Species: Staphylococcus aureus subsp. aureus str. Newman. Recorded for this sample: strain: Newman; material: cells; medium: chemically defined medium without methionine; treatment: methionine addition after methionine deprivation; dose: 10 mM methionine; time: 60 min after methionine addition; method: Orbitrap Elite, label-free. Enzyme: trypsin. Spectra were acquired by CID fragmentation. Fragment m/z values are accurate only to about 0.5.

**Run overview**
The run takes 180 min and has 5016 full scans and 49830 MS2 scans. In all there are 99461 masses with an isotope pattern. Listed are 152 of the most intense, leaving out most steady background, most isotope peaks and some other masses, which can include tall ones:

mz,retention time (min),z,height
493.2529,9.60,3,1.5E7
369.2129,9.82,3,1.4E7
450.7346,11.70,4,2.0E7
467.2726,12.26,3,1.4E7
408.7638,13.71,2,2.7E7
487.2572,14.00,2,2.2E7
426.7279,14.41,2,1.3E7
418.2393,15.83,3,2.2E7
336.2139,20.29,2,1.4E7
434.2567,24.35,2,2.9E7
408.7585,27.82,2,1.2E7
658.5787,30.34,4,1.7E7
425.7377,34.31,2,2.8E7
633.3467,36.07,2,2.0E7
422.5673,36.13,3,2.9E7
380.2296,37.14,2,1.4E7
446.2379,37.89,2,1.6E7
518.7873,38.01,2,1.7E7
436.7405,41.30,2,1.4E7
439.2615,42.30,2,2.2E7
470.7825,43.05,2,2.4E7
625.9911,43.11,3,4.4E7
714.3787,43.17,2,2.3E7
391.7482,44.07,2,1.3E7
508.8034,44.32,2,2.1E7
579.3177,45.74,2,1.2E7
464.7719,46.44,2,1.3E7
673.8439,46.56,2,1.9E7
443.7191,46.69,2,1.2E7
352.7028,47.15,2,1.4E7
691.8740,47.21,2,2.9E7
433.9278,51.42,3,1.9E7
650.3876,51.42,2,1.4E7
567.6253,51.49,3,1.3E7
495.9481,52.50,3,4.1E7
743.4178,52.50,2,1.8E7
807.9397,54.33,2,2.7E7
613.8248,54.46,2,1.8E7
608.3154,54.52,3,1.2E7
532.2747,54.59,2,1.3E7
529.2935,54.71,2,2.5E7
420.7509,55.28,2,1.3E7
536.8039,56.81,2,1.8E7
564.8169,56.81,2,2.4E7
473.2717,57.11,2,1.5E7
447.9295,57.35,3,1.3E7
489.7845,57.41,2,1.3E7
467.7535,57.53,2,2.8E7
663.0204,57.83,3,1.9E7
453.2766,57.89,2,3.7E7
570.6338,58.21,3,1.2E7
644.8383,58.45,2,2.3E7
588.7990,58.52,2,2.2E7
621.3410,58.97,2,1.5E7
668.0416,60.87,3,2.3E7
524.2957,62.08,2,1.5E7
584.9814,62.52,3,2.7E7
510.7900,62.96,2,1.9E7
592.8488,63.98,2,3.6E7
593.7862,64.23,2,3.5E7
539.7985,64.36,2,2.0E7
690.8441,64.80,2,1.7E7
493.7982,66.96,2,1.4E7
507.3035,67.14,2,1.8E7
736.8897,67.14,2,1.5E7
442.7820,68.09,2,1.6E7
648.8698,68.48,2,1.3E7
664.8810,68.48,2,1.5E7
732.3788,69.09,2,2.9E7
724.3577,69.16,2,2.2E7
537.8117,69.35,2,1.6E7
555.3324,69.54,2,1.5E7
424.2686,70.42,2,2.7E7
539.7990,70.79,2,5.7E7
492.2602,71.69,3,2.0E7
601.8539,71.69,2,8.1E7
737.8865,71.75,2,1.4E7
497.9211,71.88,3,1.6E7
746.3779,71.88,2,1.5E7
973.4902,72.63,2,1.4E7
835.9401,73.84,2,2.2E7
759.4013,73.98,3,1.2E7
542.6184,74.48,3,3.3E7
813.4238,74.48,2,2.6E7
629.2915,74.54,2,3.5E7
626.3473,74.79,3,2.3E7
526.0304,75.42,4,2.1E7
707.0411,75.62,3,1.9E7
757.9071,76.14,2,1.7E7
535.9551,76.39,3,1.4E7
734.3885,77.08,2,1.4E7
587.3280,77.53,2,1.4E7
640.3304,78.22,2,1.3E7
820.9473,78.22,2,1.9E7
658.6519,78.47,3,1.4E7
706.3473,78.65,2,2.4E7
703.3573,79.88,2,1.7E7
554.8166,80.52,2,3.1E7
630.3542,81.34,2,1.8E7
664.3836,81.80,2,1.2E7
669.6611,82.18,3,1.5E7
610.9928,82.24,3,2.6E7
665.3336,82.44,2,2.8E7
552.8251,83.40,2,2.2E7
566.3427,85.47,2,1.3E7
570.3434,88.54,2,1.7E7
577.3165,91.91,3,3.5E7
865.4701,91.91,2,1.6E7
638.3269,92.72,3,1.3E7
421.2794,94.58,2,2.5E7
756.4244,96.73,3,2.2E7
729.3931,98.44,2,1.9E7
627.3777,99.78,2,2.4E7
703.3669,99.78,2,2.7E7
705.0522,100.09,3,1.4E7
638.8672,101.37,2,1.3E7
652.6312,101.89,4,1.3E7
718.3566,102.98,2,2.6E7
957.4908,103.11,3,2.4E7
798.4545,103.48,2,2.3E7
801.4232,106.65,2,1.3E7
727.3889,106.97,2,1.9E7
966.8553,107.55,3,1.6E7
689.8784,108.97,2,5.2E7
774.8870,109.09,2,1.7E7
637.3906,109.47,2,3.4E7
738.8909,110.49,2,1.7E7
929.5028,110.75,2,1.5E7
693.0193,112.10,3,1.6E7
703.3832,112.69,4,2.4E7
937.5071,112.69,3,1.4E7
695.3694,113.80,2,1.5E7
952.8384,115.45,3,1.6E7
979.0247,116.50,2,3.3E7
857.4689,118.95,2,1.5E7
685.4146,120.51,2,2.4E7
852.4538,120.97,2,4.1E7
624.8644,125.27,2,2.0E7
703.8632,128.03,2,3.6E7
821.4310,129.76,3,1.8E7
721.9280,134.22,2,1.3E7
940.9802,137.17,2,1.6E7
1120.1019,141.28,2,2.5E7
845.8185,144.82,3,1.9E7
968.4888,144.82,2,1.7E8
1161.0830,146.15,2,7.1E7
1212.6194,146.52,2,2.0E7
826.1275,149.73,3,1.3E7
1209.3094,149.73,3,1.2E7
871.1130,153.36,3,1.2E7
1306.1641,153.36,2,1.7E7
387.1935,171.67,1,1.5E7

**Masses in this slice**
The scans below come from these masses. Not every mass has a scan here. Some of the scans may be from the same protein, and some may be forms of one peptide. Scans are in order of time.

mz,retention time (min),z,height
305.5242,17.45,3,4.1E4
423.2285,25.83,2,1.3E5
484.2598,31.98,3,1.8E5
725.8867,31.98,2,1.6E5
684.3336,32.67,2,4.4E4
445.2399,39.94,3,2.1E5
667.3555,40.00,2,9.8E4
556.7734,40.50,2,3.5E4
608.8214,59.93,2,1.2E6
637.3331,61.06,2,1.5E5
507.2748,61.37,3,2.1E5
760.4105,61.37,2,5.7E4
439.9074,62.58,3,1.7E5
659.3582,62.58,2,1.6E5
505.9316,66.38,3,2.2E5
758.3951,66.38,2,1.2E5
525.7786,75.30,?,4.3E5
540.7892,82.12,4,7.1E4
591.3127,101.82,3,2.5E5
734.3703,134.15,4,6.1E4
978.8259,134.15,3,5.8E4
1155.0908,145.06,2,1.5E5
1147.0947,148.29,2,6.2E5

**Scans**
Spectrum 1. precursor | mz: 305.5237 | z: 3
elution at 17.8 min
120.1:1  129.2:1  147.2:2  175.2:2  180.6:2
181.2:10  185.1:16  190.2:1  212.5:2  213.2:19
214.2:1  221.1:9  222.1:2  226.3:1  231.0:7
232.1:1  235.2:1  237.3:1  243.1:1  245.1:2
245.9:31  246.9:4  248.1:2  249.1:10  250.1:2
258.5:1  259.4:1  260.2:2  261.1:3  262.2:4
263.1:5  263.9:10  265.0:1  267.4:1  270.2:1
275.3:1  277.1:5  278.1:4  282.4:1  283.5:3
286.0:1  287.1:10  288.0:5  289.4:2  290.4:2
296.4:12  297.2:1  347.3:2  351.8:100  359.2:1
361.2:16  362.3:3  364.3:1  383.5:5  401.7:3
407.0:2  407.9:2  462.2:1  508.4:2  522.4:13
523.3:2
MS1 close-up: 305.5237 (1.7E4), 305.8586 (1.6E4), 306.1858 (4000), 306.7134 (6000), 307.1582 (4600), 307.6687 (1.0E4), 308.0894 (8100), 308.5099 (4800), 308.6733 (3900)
Fragment matches:
245.9 → y2
361.2 → y3
181.2 → y3^2+
287.1 → y5^2+
351.8 → y6^2+
213.2 → b2
221.1 → b4^2+
185.1 → a2
362.3 → y3 isotope
Proposed sequence: LVEVIDVK (weak, 45%); LVEVLDVK (weak, 45%)
Source protein: Putative phi ETA-like protein (NCTC6133_01014, A0A380DM61)

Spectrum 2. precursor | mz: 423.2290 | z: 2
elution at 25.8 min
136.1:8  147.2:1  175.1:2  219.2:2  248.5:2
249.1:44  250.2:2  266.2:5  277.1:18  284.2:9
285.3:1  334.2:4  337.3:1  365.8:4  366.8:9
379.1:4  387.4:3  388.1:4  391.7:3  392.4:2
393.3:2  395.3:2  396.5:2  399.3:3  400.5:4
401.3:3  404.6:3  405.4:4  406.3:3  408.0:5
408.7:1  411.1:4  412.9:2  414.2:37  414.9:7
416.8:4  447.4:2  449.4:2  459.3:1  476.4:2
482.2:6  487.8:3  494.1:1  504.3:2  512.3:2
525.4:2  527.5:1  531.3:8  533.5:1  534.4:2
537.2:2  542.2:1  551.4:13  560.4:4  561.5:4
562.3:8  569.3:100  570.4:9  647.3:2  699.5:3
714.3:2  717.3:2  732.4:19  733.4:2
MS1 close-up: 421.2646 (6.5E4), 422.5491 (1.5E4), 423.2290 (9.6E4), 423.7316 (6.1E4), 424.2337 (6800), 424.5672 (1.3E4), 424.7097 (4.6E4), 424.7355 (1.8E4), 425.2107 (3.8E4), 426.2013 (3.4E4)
Fragment matches:
147.2 → y1
284.2 → y2
399.3 → y3
512.3 → y4
569.3 → y5
732.4 → y6
366.8 → y6^2+
277.1 → b2
334.2 → b3
447.4 → b4
562.3 → b5
699.5 → b6
266.2 → y2-H2O
551.4 → y5-H2O
714.3 → y6-H2O
249.1 → a2
414.2 → precursor-H2O^2+
136.1 → Y immonium
570.4 → y5 isotope
733.4 → y6 isotope
Proposed sequence: IYGLDHK (very strong, 99%)
Source protein: Uncharacterized protein (NWMN_0948, A0A0H3KFN5)

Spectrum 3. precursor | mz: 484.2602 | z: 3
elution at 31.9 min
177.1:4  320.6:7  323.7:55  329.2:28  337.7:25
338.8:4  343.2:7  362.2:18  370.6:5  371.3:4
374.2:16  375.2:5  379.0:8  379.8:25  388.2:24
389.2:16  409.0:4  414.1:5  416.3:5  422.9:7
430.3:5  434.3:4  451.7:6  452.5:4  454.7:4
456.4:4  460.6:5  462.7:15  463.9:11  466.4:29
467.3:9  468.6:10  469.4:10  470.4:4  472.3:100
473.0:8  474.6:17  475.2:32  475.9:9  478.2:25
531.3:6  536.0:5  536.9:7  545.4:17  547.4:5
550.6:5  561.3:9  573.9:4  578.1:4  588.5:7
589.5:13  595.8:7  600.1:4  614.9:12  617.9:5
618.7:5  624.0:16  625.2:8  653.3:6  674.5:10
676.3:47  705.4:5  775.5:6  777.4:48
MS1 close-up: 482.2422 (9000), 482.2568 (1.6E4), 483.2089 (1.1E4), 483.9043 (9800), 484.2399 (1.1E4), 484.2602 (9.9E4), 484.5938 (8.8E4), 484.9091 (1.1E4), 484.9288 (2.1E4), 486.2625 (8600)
Fragment matches:
362.2 → y3
475.2 → y4
676.3 → y6
777.4 → y7
624.0 → y11^2+
561.3 → b5
337.7 → b6^2+
775.5 → b7
388.2 → b7^2+
545.4 → b10^2+
595.8 → b11^2+
614.9 → y11-H2O^2+
177.1 → a2
Proposed sequence: GFKNNLTSNLTNK (very strong, 99%)
Source protein: Uncharacterized protein (NWMN_0948, A0A0H3KFN5)

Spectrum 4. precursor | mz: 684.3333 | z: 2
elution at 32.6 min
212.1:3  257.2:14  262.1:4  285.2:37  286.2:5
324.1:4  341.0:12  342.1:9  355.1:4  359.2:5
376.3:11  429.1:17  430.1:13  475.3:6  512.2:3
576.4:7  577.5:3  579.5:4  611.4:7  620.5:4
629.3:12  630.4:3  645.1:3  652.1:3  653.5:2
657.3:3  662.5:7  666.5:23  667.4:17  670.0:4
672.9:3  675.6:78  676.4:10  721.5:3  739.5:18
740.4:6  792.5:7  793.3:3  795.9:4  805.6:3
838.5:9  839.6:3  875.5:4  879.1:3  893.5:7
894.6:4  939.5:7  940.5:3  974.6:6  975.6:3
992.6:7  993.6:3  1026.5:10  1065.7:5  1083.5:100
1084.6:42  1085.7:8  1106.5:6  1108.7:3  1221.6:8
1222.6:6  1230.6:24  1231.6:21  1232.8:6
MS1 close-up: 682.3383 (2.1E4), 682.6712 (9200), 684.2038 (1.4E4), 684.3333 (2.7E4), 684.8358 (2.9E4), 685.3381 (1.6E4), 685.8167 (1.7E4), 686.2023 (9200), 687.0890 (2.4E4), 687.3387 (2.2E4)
Fragment matches:
262.1 → y2
376.3 → y3
475.3 → y4
576.4 → y5
739.5 → y6
838.5 → y7
939.5 → y8
1026.5 → y9
1083.5 → y10
1230.6 → y11
285.2 → b2
429.1 → b4
629.3 → b6
792.5 → b7
893.5 → b8
992.6 → b9
1106.5 → b10
1221.6 → b11
359.2 → y3-NH3
721.5 → y6-H2O
324.1 → b3-H2O
512.2 → b5-H2O
611.4 → b6-H2O
875.5 → b8-H2O
974.6 → b9-H2O
257.2 → a2
675.6 → precursor-H2O^2+
577.5 → y5 isotope
630.4 → b6 isotope
740.4 → y6 isotope
839.6 → y7 isotope
894.6 → b8 isotope
940.5 → y8 isotope
975.6 → b9-H2O isotope
993.6 → b9 isotope
1084.6 → y10 isotope
1222.6 → b11 isotope
1231.6 → y11 isotope
Proposed sequence: HFGSTVYTVNDK (very strong, 99%)
Source protein: Uncharacterized protein (NWMN_2434, A0A0H3KAH3)

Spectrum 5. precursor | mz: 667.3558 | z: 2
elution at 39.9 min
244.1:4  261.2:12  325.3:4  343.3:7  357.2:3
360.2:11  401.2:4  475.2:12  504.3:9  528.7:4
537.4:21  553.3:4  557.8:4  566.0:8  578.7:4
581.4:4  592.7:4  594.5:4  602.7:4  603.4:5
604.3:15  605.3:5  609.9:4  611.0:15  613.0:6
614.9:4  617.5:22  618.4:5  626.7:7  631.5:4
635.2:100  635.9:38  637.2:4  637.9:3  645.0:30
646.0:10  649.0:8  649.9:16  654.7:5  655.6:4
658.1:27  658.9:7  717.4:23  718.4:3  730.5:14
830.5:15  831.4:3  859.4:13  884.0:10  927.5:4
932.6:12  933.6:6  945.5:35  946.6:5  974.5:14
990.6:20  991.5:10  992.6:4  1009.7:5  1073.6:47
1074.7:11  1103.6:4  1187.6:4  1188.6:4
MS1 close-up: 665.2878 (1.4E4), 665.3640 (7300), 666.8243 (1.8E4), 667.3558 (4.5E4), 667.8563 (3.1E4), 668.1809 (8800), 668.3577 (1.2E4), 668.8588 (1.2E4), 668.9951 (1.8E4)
Fragment matches:
360.2 → y3
475.2 → y4
604.3 → y5
717.4 → y6
830.5 → y7
945.5 → y8
1073.6 → y9
611.0 → y10^2+
504.3 → b4
730.5 → b6
859.4 → b7
974.5 → b8
1187.6 → b10
343.3 → y3-NH3
927.5 → y8-H2O
261.2 → y2 or b2
537.4 → y9^2+ or b9^2+
605.3 → y5 isotope
718.4 → y6 isotope
1074.7 → y9 isotope
1188.6 → b10 isotope
Proposed sequence: LM[Oxidation]KDIIEDVNK (very strong, 99%)
Source protein: Uncharacterized protein (NWMN_0948, A0A0H3KFN5)

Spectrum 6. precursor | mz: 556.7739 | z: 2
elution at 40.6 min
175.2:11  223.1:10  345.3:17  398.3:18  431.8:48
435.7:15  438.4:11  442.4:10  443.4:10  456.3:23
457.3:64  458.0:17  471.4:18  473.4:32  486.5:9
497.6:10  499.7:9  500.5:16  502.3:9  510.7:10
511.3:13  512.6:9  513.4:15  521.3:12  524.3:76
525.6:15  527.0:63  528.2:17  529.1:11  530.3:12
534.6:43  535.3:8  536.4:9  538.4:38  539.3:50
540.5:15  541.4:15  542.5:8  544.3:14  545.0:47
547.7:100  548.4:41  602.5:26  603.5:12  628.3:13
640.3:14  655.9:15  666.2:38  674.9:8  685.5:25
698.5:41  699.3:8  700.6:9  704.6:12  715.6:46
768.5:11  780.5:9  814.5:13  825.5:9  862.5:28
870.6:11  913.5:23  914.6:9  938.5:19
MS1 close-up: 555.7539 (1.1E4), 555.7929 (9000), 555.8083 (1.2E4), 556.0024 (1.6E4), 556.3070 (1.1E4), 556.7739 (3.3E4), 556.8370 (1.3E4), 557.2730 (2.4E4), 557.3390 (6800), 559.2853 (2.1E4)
Fragment matches:
175.2 → y1
345.3 → y3
473.4 → y4
602.5 → y5
715.6 → y6
862.5 → y7
431.8 → y7^2+
513.4 → y8^2+
398.3 → b3
511.3 → b4
640.3 → b5
768.5 → b6
825.5 → b7
938.5 → b8
547.7 → precursor-H2O^2+
603.5 → y5 isotope
Proposed sequence: SYM[Oxidation]LEQGIR (very strong, 99%)
Source protein: Uncharacterized protein (NWMN_2434, A0A0H3KAH3)

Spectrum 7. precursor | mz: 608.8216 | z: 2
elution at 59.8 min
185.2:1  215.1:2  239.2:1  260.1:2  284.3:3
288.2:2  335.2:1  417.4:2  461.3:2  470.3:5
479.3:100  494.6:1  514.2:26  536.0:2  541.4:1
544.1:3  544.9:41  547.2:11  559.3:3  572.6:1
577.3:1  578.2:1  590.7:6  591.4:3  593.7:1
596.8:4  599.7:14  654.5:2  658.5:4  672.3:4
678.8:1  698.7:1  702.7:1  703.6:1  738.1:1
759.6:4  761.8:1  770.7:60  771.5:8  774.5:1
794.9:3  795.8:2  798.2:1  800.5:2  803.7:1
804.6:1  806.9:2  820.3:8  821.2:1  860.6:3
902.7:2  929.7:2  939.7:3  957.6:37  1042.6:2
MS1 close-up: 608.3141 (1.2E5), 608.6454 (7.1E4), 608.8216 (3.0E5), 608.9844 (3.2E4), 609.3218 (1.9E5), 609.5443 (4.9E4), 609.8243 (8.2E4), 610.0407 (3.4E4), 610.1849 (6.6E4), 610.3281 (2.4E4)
Fragment matches:
288.2 → y2
417.4 → y3
658.5 → y5
759.6 → y6
860.6 → y7
957.6 → y8
479.3 → y8^2+
544.9 → y9^2+
559.3 → b6
672.3 → b7
800.5 → b8
1042.6 → b10
939.7 → y8-H2O
536.0 → y9-H2O^2+
599.7 → precursor-H2O^2+
Proposed sequence: GAMPTTIQELR (very strong, 99%)
Source protein: Uncharacterized protein (NWMN_0948, A0A0H3KFN5)

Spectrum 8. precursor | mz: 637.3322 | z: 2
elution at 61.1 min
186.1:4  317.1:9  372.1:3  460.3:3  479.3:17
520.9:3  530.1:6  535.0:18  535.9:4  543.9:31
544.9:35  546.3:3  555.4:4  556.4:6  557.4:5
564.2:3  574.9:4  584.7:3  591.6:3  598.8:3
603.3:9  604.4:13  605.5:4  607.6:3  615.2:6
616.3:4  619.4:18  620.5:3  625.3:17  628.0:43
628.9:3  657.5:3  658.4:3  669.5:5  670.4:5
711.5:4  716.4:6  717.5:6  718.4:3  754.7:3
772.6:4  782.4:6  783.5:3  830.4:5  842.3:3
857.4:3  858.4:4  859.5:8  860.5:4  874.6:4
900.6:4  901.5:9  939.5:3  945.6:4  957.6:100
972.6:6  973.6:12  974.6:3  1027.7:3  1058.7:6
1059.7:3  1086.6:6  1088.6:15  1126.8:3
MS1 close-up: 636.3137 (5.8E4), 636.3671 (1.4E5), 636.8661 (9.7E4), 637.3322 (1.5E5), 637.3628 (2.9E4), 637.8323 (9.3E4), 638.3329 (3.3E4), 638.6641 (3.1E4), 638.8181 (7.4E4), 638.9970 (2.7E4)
Compared with scan 7, the neutral mass is about 57.02 Da heavier. Shared peaks include that scan's y5, y8, y8^2+ and y9^2+. Moved by the same mass: that scan's b8 to 857.4.
Fragment matches:
658.4 → y5
957.6 → y8
479.3 → y8^2+
1088.6 → y9
544.9 → y9^2+
186.1 → b2
317.1 → b3
857.4 → b8
939.5 → y8-H2O
711.5 → b7-H2O
628.0 → precursor-H2O^2+
Proposed sequence: [Carbamidomethyl]-GAMPTTIQELR (moderate, 65%)
Source protein: Uncharacterized protein (NWMN_0948, A0A0H3KFN5), if the peptide is right

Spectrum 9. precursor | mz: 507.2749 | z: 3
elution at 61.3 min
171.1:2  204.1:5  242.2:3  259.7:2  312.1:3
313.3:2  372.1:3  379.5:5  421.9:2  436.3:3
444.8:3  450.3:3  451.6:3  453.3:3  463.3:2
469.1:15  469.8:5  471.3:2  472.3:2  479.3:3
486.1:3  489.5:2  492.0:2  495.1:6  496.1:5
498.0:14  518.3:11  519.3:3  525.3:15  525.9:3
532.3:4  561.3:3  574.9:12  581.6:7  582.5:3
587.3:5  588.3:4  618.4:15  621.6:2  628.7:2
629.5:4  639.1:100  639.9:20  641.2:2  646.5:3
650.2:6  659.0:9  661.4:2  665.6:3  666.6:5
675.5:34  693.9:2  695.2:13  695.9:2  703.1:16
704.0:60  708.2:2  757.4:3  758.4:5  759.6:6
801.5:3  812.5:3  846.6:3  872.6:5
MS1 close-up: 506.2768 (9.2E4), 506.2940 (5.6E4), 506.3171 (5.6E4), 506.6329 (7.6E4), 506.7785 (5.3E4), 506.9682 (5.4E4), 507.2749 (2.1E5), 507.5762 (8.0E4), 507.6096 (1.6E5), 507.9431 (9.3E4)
Fragment matches:
204.1 → y2
532.3 → y5
661.4 → y6
525.3 → y9^2+
574.9 → y10^2+
675.5 → y12^2+
704.0 → y13^2+
171.1 → b2
372.1 → b4
471.3 → b5
659.0 → b12^2+
695.2 → y13-H2O^2+
618.4 → y11^2+ or b6
Proposed sequence: IGNSVFKIENVDGK (very strong, 99%)
Source protein: Uncharacterized protein (NWMN_0948, A0A0H3KFN5)

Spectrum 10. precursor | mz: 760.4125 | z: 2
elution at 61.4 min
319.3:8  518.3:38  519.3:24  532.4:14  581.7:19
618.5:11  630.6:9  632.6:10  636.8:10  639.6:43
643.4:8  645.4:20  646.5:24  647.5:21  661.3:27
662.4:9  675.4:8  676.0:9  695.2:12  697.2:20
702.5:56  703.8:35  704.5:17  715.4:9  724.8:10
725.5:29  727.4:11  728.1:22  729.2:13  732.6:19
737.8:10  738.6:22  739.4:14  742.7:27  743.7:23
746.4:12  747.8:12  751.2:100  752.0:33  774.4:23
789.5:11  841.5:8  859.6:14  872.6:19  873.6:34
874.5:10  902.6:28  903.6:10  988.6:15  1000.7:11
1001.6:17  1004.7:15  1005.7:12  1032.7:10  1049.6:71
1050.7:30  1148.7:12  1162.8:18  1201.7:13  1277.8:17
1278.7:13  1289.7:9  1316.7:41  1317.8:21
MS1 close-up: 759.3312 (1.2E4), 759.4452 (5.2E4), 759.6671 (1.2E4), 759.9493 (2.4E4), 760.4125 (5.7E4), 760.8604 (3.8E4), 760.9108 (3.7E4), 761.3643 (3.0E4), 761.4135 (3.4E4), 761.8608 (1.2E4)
Same neutral mass as scan 9, in a different charge state and at about the same time. Shared peaks include scan 9's y5, y6, y12^2+ and y13^2+.
Fragment matches:
319.3 → y3
532.4 → y5
661.3 → y6
774.4 → y7
902.6 → y8
1049.6 → y9
1148.7 → y10
675.4 → y12^2+
703.8 → y13^2+
746.4 → b7
859.6 → b8
988.6 → b9
1201.7 → b11
1316.7 → b12
841.5 → b8-H2O
618.5 → y11^2+ or b6
751.2 → precursor-H2O^2+
662.4 → y6 isotope
903.6 → y8 isotope
1050.7 → y9 isotope
1317.8 → b12 isotope
Proposed sequence: IGNSVFKIENVDGK (very strong, 99%)
Source protein: Uncharacterized protein (NWMN_0948, A0A0H3KFN5)

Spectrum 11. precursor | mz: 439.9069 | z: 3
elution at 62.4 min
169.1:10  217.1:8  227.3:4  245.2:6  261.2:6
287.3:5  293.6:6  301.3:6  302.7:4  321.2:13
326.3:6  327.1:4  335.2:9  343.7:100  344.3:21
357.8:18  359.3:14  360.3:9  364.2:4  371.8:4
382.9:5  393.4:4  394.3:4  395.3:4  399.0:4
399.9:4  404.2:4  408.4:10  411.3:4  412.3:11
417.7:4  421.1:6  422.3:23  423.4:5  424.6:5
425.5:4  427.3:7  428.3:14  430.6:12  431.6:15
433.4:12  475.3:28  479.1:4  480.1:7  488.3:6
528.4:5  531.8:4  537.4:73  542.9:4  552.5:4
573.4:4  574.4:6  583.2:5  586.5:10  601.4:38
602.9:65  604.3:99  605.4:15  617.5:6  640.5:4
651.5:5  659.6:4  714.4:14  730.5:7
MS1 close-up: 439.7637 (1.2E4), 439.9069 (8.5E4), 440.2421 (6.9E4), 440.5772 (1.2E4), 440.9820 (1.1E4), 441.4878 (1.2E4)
Compared with scan 5, the neutral mass is about 16.00 Da lighter. Shared peaks include scan 5's y4 and y5. Shifted by that mass, divided by the ion's charge: scan 5's b4 to 488.3, b6 to 714.4, y10^2+ to 602.9.
Fragment matches:
261.2 → y2
475.3 → y4
604.3 → y5
302.7 → y5^2+
359.3 → y6^2+
537.4 → y9^2+
602.9 → y10^2+
245.2 → b2
488.3 → b4
601.4 → b5
714.4 → b6
357.8 → b6^2+
422.3 → b7^2+
586.5 → b10^2+
605.4 → y5 isotope
Proposed sequence: LMKDIIEDVNK (very strong, 99%)
Source protein: Uncharacterized protein (NWMN_0948, A0A0H3KFN5)

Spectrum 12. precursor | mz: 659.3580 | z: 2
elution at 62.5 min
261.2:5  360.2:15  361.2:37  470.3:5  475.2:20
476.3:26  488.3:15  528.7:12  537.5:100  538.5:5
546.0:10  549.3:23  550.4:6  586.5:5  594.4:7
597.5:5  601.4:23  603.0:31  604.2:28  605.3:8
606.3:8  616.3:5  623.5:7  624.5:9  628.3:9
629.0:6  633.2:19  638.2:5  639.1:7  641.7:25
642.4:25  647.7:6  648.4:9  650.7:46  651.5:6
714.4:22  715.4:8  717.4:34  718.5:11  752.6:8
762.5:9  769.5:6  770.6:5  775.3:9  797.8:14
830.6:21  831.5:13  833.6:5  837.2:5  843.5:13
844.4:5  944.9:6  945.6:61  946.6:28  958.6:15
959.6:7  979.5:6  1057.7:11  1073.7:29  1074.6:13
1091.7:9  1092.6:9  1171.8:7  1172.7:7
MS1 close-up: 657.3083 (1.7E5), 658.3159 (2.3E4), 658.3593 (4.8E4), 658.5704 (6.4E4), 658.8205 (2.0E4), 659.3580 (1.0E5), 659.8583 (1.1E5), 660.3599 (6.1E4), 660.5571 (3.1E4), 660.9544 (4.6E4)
The same neutral mass as scan 11, at another charge and at about the same time. The peaks in common include scan 11's b4, b5, b6, y2, y4, y5, y9^2+ and y10^2+.
Fragment matches:
261.2 → y2
360.2 → y3
475.2 → y4
604.2 → y5
717.4 → y6
830.6 → y7
945.6 → y8
1073.7 → y9
537.5 → y9^2+
603.0 → y10^2+
488.3 → b4
601.4 → b5
714.4 → b6
843.5 → b7
958.6 → b8
1057.7 → b9
1171.8 → b10
470.3 → b4-H2O
650.7 → precursor-H2O^2+
605.3 → y5 isotope
715.4 → b6 isotope
718.5 → y6 isotope
831.5 → y7 isotope
844.4 → b7 isotope
946.6 → y8 isotope
959.6 → b8 isotope
1074.6 → y9 isotope
1172.7 → b10 isotope
Proposed sequence: LMKDIIEDVNK (very strong, 99%)
Source protein: Uncharacterized protein (NWMN_0948, A0A0H3KFN5)

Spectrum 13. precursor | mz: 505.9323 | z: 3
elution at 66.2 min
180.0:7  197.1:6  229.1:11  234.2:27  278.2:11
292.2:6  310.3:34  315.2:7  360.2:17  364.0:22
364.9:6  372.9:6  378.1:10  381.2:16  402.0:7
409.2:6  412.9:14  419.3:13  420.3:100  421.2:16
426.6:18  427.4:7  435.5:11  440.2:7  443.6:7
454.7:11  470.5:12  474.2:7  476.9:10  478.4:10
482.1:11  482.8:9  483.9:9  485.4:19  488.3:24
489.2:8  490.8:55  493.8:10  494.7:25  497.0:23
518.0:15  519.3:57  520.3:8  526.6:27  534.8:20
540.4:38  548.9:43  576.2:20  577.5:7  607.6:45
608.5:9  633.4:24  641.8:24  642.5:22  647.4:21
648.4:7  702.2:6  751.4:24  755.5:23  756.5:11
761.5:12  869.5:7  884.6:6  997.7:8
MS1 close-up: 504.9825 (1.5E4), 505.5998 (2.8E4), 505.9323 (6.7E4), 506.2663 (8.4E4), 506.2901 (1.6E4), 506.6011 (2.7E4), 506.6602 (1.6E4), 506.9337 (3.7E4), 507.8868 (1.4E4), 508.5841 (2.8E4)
Fragment matches:
234.2 → y2
420.3 → y4
519.3 → y5
647.4 → y6
761.5 → y7
381.2 → y7^2+
494.7 → y9^2+
702.2 → y12^2+
755.5 → b6
378.1 → b6^2+
869.5 → b7
435.5 → b7^2+
997.7 → b8
548.9 → b9^2+
641.8 → b11^2+
421.2 → y4 isotope
520.3 → y5 isotope
648.4 → y6 isotope
756.5 → b6 isotope
Proposed sequence: LYHDLLNQVADSK (very strong, 99%)
Source protein: Uncharacterized protein (NWMN_2434, A0A0H3KAH3)

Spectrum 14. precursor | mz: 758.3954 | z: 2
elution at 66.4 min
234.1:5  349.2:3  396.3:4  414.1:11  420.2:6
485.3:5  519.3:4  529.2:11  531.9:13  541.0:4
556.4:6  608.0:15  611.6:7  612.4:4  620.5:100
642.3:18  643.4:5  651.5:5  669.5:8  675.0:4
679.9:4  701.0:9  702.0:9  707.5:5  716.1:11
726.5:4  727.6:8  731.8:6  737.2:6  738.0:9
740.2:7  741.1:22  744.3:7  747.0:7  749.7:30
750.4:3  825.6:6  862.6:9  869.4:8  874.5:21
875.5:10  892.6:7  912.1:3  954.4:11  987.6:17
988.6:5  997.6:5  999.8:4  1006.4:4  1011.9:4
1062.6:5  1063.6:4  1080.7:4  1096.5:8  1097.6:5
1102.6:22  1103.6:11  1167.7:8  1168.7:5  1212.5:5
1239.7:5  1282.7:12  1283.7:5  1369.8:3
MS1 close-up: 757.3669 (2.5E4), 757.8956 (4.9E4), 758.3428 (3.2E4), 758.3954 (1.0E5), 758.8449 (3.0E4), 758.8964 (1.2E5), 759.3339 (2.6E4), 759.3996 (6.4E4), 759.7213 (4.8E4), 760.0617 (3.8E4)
The same neutral mass as scan 13, at another charge and at about the same time. The peaks in common include that scan's b7, b8, y2, y4, y5 and y12^2+.
Fragment matches:
234.1 → y2
349.2 → y3
420.2 → y4
519.3 → y5
874.5 → y8
987.6 → y9
1102.6 → y10
1239.7 → y11
620.5 → y11^2+
702.0 → y12^2+
414.1 → b3
529.2 → b4
642.3 → b5
869.4 → b7
997.6 → b8
1096.5 → b9
1167.7 → b10
1282.7 → b11
1369.8 → b12
744.3 → y7-NH3
396.3 → b3-H2O
749.7 → precursor-H2O^2+
643.4 → b5 isotope
875.5 → y8 isotope
988.6 → y9 isotope
1097.6 → b9 isotope
1103.6 → y10 isotope
1168.7 → b10 isotope
1283.7 → b11 isotope
Proposed sequence: LYHDLLNQVADSK (very strong, 99%)
Source protein: Uncharacterized protein (NWMN_2434, A0A0H3KAH3)

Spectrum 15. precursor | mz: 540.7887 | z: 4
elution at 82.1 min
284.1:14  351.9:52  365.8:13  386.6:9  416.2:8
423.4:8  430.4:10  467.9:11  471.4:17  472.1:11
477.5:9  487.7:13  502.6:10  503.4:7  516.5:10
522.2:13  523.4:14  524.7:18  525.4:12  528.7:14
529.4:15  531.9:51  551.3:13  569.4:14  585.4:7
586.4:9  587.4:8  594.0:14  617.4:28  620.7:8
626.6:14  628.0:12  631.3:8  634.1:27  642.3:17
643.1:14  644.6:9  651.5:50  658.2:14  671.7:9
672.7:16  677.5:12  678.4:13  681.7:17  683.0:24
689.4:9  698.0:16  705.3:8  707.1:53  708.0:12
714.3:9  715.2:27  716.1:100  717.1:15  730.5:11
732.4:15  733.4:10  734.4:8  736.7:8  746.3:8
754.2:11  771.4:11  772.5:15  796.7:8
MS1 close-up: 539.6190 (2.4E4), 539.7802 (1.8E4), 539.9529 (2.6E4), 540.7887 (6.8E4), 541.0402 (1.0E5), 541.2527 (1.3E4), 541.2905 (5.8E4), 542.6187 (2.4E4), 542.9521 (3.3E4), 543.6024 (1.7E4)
Against scan 2, the neutral mass is about 1314.68 Da heavier. Recurring here: that scan's y2, y5 and y6.
Fragment matches:
284.1 → y2
569.4 → y5
732.4 → y6
594.0 → y10^2+
651.5 → y11^2+
716.1 → y12^2+
772.5 → y13^2+
617.4 → b5
730.5 → b6
715.2 → b12^2+
796.7 → b13^2+
Proposed sequence: LM[Oxidation]KDIIEDVNKIYGLDHK (very strong, 99%)
Source protein: Uncharacterized protein (NWMN_0948, A0A0H3KFN5)

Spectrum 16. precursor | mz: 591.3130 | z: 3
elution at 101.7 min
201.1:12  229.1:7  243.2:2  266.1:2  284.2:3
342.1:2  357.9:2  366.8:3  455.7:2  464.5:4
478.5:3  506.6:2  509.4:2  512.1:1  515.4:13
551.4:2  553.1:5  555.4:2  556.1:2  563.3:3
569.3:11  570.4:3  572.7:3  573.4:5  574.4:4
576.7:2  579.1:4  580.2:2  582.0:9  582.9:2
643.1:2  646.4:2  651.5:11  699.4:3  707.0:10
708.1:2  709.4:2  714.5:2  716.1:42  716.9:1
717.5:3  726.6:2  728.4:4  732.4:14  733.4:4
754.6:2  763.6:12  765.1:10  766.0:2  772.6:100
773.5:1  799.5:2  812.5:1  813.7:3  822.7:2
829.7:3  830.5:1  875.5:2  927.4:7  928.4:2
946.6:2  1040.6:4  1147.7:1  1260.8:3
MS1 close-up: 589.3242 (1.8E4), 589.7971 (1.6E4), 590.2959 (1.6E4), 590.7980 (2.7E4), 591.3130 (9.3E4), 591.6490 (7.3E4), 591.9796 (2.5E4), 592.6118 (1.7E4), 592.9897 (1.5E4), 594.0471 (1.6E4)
Compared with scan 2, the neutral mass is about 926.47 Da heavier. Recurring here: that scan's y2, y5, y6 and y6^2+. Moved by the same mass: that scan's b3 to 1260.8 (b11 here).
Fragment matches:
284.2 → y2
569.3 → y5
732.4 → y6
366.8 → y6^2+
651.5 → y11^2+
716.1 → y12^2+
772.6 → y13^2+
515.4 → y13^3+
229.1 → b2
799.5 → b7
927.4 → b8
464.5 → b8^2+
1040.6 → b9
1260.8 → b11
813.7 → b14^2+
714.5 → y6-H2O
478.5 → y8-H2O^2+
707.0 → y12-H2O^2+
763.6 → y13-H2O^2+
201.1 → a2
570.4 → y5 isotope
733.4 → y6 isotope
928.4 → b8 isotope
Proposed sequence: DIIEDVNKIYGLDHK (very strong, 99%)
Source protein: Uncharacterized protein (NWMN_0948, A0A0H3KFN5)

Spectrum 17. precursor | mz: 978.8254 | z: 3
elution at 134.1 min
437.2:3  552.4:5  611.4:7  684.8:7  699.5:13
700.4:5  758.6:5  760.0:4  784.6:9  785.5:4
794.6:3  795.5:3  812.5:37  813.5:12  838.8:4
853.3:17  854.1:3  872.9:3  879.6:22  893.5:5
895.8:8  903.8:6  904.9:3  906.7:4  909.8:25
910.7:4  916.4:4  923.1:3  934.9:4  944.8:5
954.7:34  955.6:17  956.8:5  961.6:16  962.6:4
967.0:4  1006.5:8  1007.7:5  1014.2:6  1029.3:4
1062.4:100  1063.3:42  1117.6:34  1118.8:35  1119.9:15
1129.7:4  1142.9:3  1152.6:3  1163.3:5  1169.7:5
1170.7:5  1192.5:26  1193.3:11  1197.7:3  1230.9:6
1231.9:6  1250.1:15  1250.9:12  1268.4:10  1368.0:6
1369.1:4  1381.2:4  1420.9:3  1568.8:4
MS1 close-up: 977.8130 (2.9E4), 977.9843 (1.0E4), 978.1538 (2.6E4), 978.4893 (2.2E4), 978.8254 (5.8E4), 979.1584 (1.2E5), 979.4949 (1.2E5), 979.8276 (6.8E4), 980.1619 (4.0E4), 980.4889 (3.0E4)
Fragment matches:
611.4 → y5
758.6 → y6
954.7 → y8
1117.6 → y9
1230.9 → y10
1368.0 → y11
903.8 → y14^2+
1062.4 → y17^2+
1118.8 → y18^2+
1192.5 → y19^2+
1250.1 → y20^2+
879.6 → y21^3+
437.2 → b4
552.4 → b5
699.5 → b6
812.5 → b7
1129.7 → b10
1420.9 → b12
853.3 → b14^2+
909.8 → b15^2+
784.6 → b13^2+ or a7
700.4 → b6 isotope
813.5 → b7 isotope
955.6 → y8 isotope
1369.1 → y11 isotope
Proposed sequence: GIEHDFIPGYYQFHIYPVFPIPER (very strong, 99%)
Source protein: Uncharacterized protein (NWMN_2434, A0A0H3KAH3)

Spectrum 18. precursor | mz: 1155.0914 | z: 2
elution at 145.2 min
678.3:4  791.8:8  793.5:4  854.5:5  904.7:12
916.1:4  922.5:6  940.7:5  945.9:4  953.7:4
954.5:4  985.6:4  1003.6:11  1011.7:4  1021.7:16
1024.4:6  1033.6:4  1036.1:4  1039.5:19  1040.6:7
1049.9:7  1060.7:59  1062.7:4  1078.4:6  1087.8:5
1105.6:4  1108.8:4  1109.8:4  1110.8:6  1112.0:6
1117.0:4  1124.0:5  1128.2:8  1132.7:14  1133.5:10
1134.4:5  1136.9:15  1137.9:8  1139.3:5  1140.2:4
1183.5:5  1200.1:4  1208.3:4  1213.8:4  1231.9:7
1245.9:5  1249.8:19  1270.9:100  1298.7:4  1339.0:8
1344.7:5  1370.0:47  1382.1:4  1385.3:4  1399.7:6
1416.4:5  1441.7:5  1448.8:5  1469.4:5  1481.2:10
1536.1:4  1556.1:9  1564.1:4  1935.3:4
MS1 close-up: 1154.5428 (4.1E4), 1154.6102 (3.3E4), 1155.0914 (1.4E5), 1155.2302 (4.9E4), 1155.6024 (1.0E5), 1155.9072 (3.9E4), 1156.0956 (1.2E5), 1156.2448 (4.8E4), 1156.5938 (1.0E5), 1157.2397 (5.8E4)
Fragment matches:
793.5 → y7
1060.7 → y10
1270.9 → y12
1370.0 → y13
1556.1 → y15
1112.0 → y21^2+
940.7 → b9
1039.5 → b10
1136.9 → b11
1249.8 → b12
1935.3 → b19
922.5 → b9-H2O
1021.7 → b10-H2O
1231.9 → b12-H2O
1011.7 → a10
1108.8 → a11
1040.6 → b10 isotope
1137.9 → b11 isotope
Proposed sequence: SLMSSTM[Oxidation]SVVPIPGLDFGVDLK (moderate, 75%); SLM[Oxidation]SSTMSVVPIPGLDFGVDLK (very weak, 15%)
Source protein: Uncharacterized protein (NWMN_0948, A0A0H3KFN5)

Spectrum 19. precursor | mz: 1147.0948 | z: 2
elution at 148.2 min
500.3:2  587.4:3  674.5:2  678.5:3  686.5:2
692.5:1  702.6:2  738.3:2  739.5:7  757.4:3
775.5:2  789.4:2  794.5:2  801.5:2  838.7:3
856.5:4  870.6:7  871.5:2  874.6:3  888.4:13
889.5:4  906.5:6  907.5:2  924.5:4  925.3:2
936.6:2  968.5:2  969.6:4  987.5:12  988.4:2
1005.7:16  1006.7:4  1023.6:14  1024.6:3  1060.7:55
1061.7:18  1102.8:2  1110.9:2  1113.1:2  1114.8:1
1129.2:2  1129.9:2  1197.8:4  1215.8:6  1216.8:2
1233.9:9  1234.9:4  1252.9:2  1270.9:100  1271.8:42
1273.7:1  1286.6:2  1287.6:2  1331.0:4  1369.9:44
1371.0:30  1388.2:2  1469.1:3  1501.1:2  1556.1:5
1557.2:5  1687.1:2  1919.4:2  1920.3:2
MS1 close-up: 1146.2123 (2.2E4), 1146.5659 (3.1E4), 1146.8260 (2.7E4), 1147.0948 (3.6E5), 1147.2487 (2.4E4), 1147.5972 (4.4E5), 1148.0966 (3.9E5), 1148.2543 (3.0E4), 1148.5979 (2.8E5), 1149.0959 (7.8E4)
Fragment matches:
678.5 → y6
1060.7 → y10
587.4 → y11^2+
1270.9 → y12
1369.9 → y13
1469.1 → y14
1556.1 → y15
738.3 → b7
924.5 → b9
1023.6 → b10
1233.9 → b12
1005.7 → b10-H2O
1215.8 → b12-H2O
1006.7 → b10-H2O isotope
1024.6 → b10 isotope
1061.7 → y10 isotope
1216.8 → b12-H2O isotope
1234.9 → b12 isotope
1271.8 → y12 isotope
1371.0 → y13 isotope
1557.2 → y15 isotope
Proposed sequence: SLMSSTMSVVPIPGLDFGVDLK (very strong, 99%)
Source protein: Uncharacterized protein (NWMN_0948, A0A0H3KFN5)

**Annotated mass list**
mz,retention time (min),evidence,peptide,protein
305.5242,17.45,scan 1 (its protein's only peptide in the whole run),LVEVIDVK (I or L uncertain),Putative phi ETA-like protein (A0A380DM61) (rests on one peptide)
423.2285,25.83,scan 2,IYGLDHK,Uncharacterized protein (A0A0H3KFN5)
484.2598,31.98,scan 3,GFKNNLTSNLTNK,Uncharacterized protein (A0A0H3KFN5)
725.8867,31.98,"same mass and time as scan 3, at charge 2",GFKNNLTSNLTNK,Uncharacterized protein (A0A0H3KFN5)
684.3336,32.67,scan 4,HFGSTVYTVNDK,Uncharacterized protein (A0A0H3KAH3)
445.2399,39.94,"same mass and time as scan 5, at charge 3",LM[Oxidation]KDIIEDVNK,Uncharacterized protein (A0A0H3KFN5)
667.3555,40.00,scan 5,LM[Oxidation]KDIIEDVNK,Uncharacterized protein (A0A0H3KFN5)
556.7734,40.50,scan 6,SYM[Oxidation]LEQGIR,Uncharacterized protein (A0A0H3KAH3)
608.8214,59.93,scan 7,GAMPTTIQELR,Uncharacterized protein (A0A0H3KFN5)
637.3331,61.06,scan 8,[Carbamidomethyl]-GAMPTTIQELR (uncertain),"Uncharacterized protein (A0A0H3KFN5), if the peptide is right"
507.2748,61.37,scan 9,IGNSVFKIENVDGK,Uncharacterized protein (A0A0H3KFN5)
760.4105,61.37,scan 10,IGNSVFKIENVDGK,Uncharacterized protein (A0A0H3KFN5)
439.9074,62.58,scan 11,LMKDIIEDVNK,Uncharacterized protein (A0A0H3KFN5)
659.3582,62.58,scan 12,LMKDIIEDVNK,Uncharacterized protein (A0A0H3KFN5)
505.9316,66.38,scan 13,LYHDLLNQVADSK,Uncharacterized protein (A0A0H3KAH3)
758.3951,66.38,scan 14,LYHDLLNQVADSK,Uncharacterized protein (A0A0H3KAH3)
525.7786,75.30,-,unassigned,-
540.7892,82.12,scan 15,LM[Oxidation]KDIIEDVNKIYGLDHK,Uncharacterized protein (A0A0H3KFN5)
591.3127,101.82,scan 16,DIIEDVNKIYGLDHK,Uncharacterized protein (A0A0H3KFN5)
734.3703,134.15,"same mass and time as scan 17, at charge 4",GIEHDFIPGYYQFHIYPVFPIPER,Uncharacterized protein (A0A0H3KAH3)
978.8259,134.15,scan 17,GIEHDFIPGYYQFHIYPVFPIPER,Uncharacterized protein (A0A0H3KAH3)
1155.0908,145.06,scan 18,SLMSSTM[Oxidation]SVVPIPGLDFGVDLK (site uncertain),Uncharacterized protein (A0A0H3KFN5)
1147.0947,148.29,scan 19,SLMSSTMSVVPIPGLDFGVDLK,Uncharacterized protein (A0A0H3KFN5)

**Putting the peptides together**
- Scans 2, 3, 5, 7, 9, 10, 11, 12, 15, 16, 18 and 19: 8 peptides of Uncharacterized protein (NWMN_0948, A0A0H3KFN5). These scans cover residues 2-39 and 53-92 of its 180 residues. Scan 8 may belong here too.
- Scans 4, 6, 13, 14 and 17: 4 peptides of Uncharacterized protein (NWMN_2434, A0A0H3KAH3). These scans cover residues 30-38, 83-94, 156-168 and 287-310 of its 322 residues.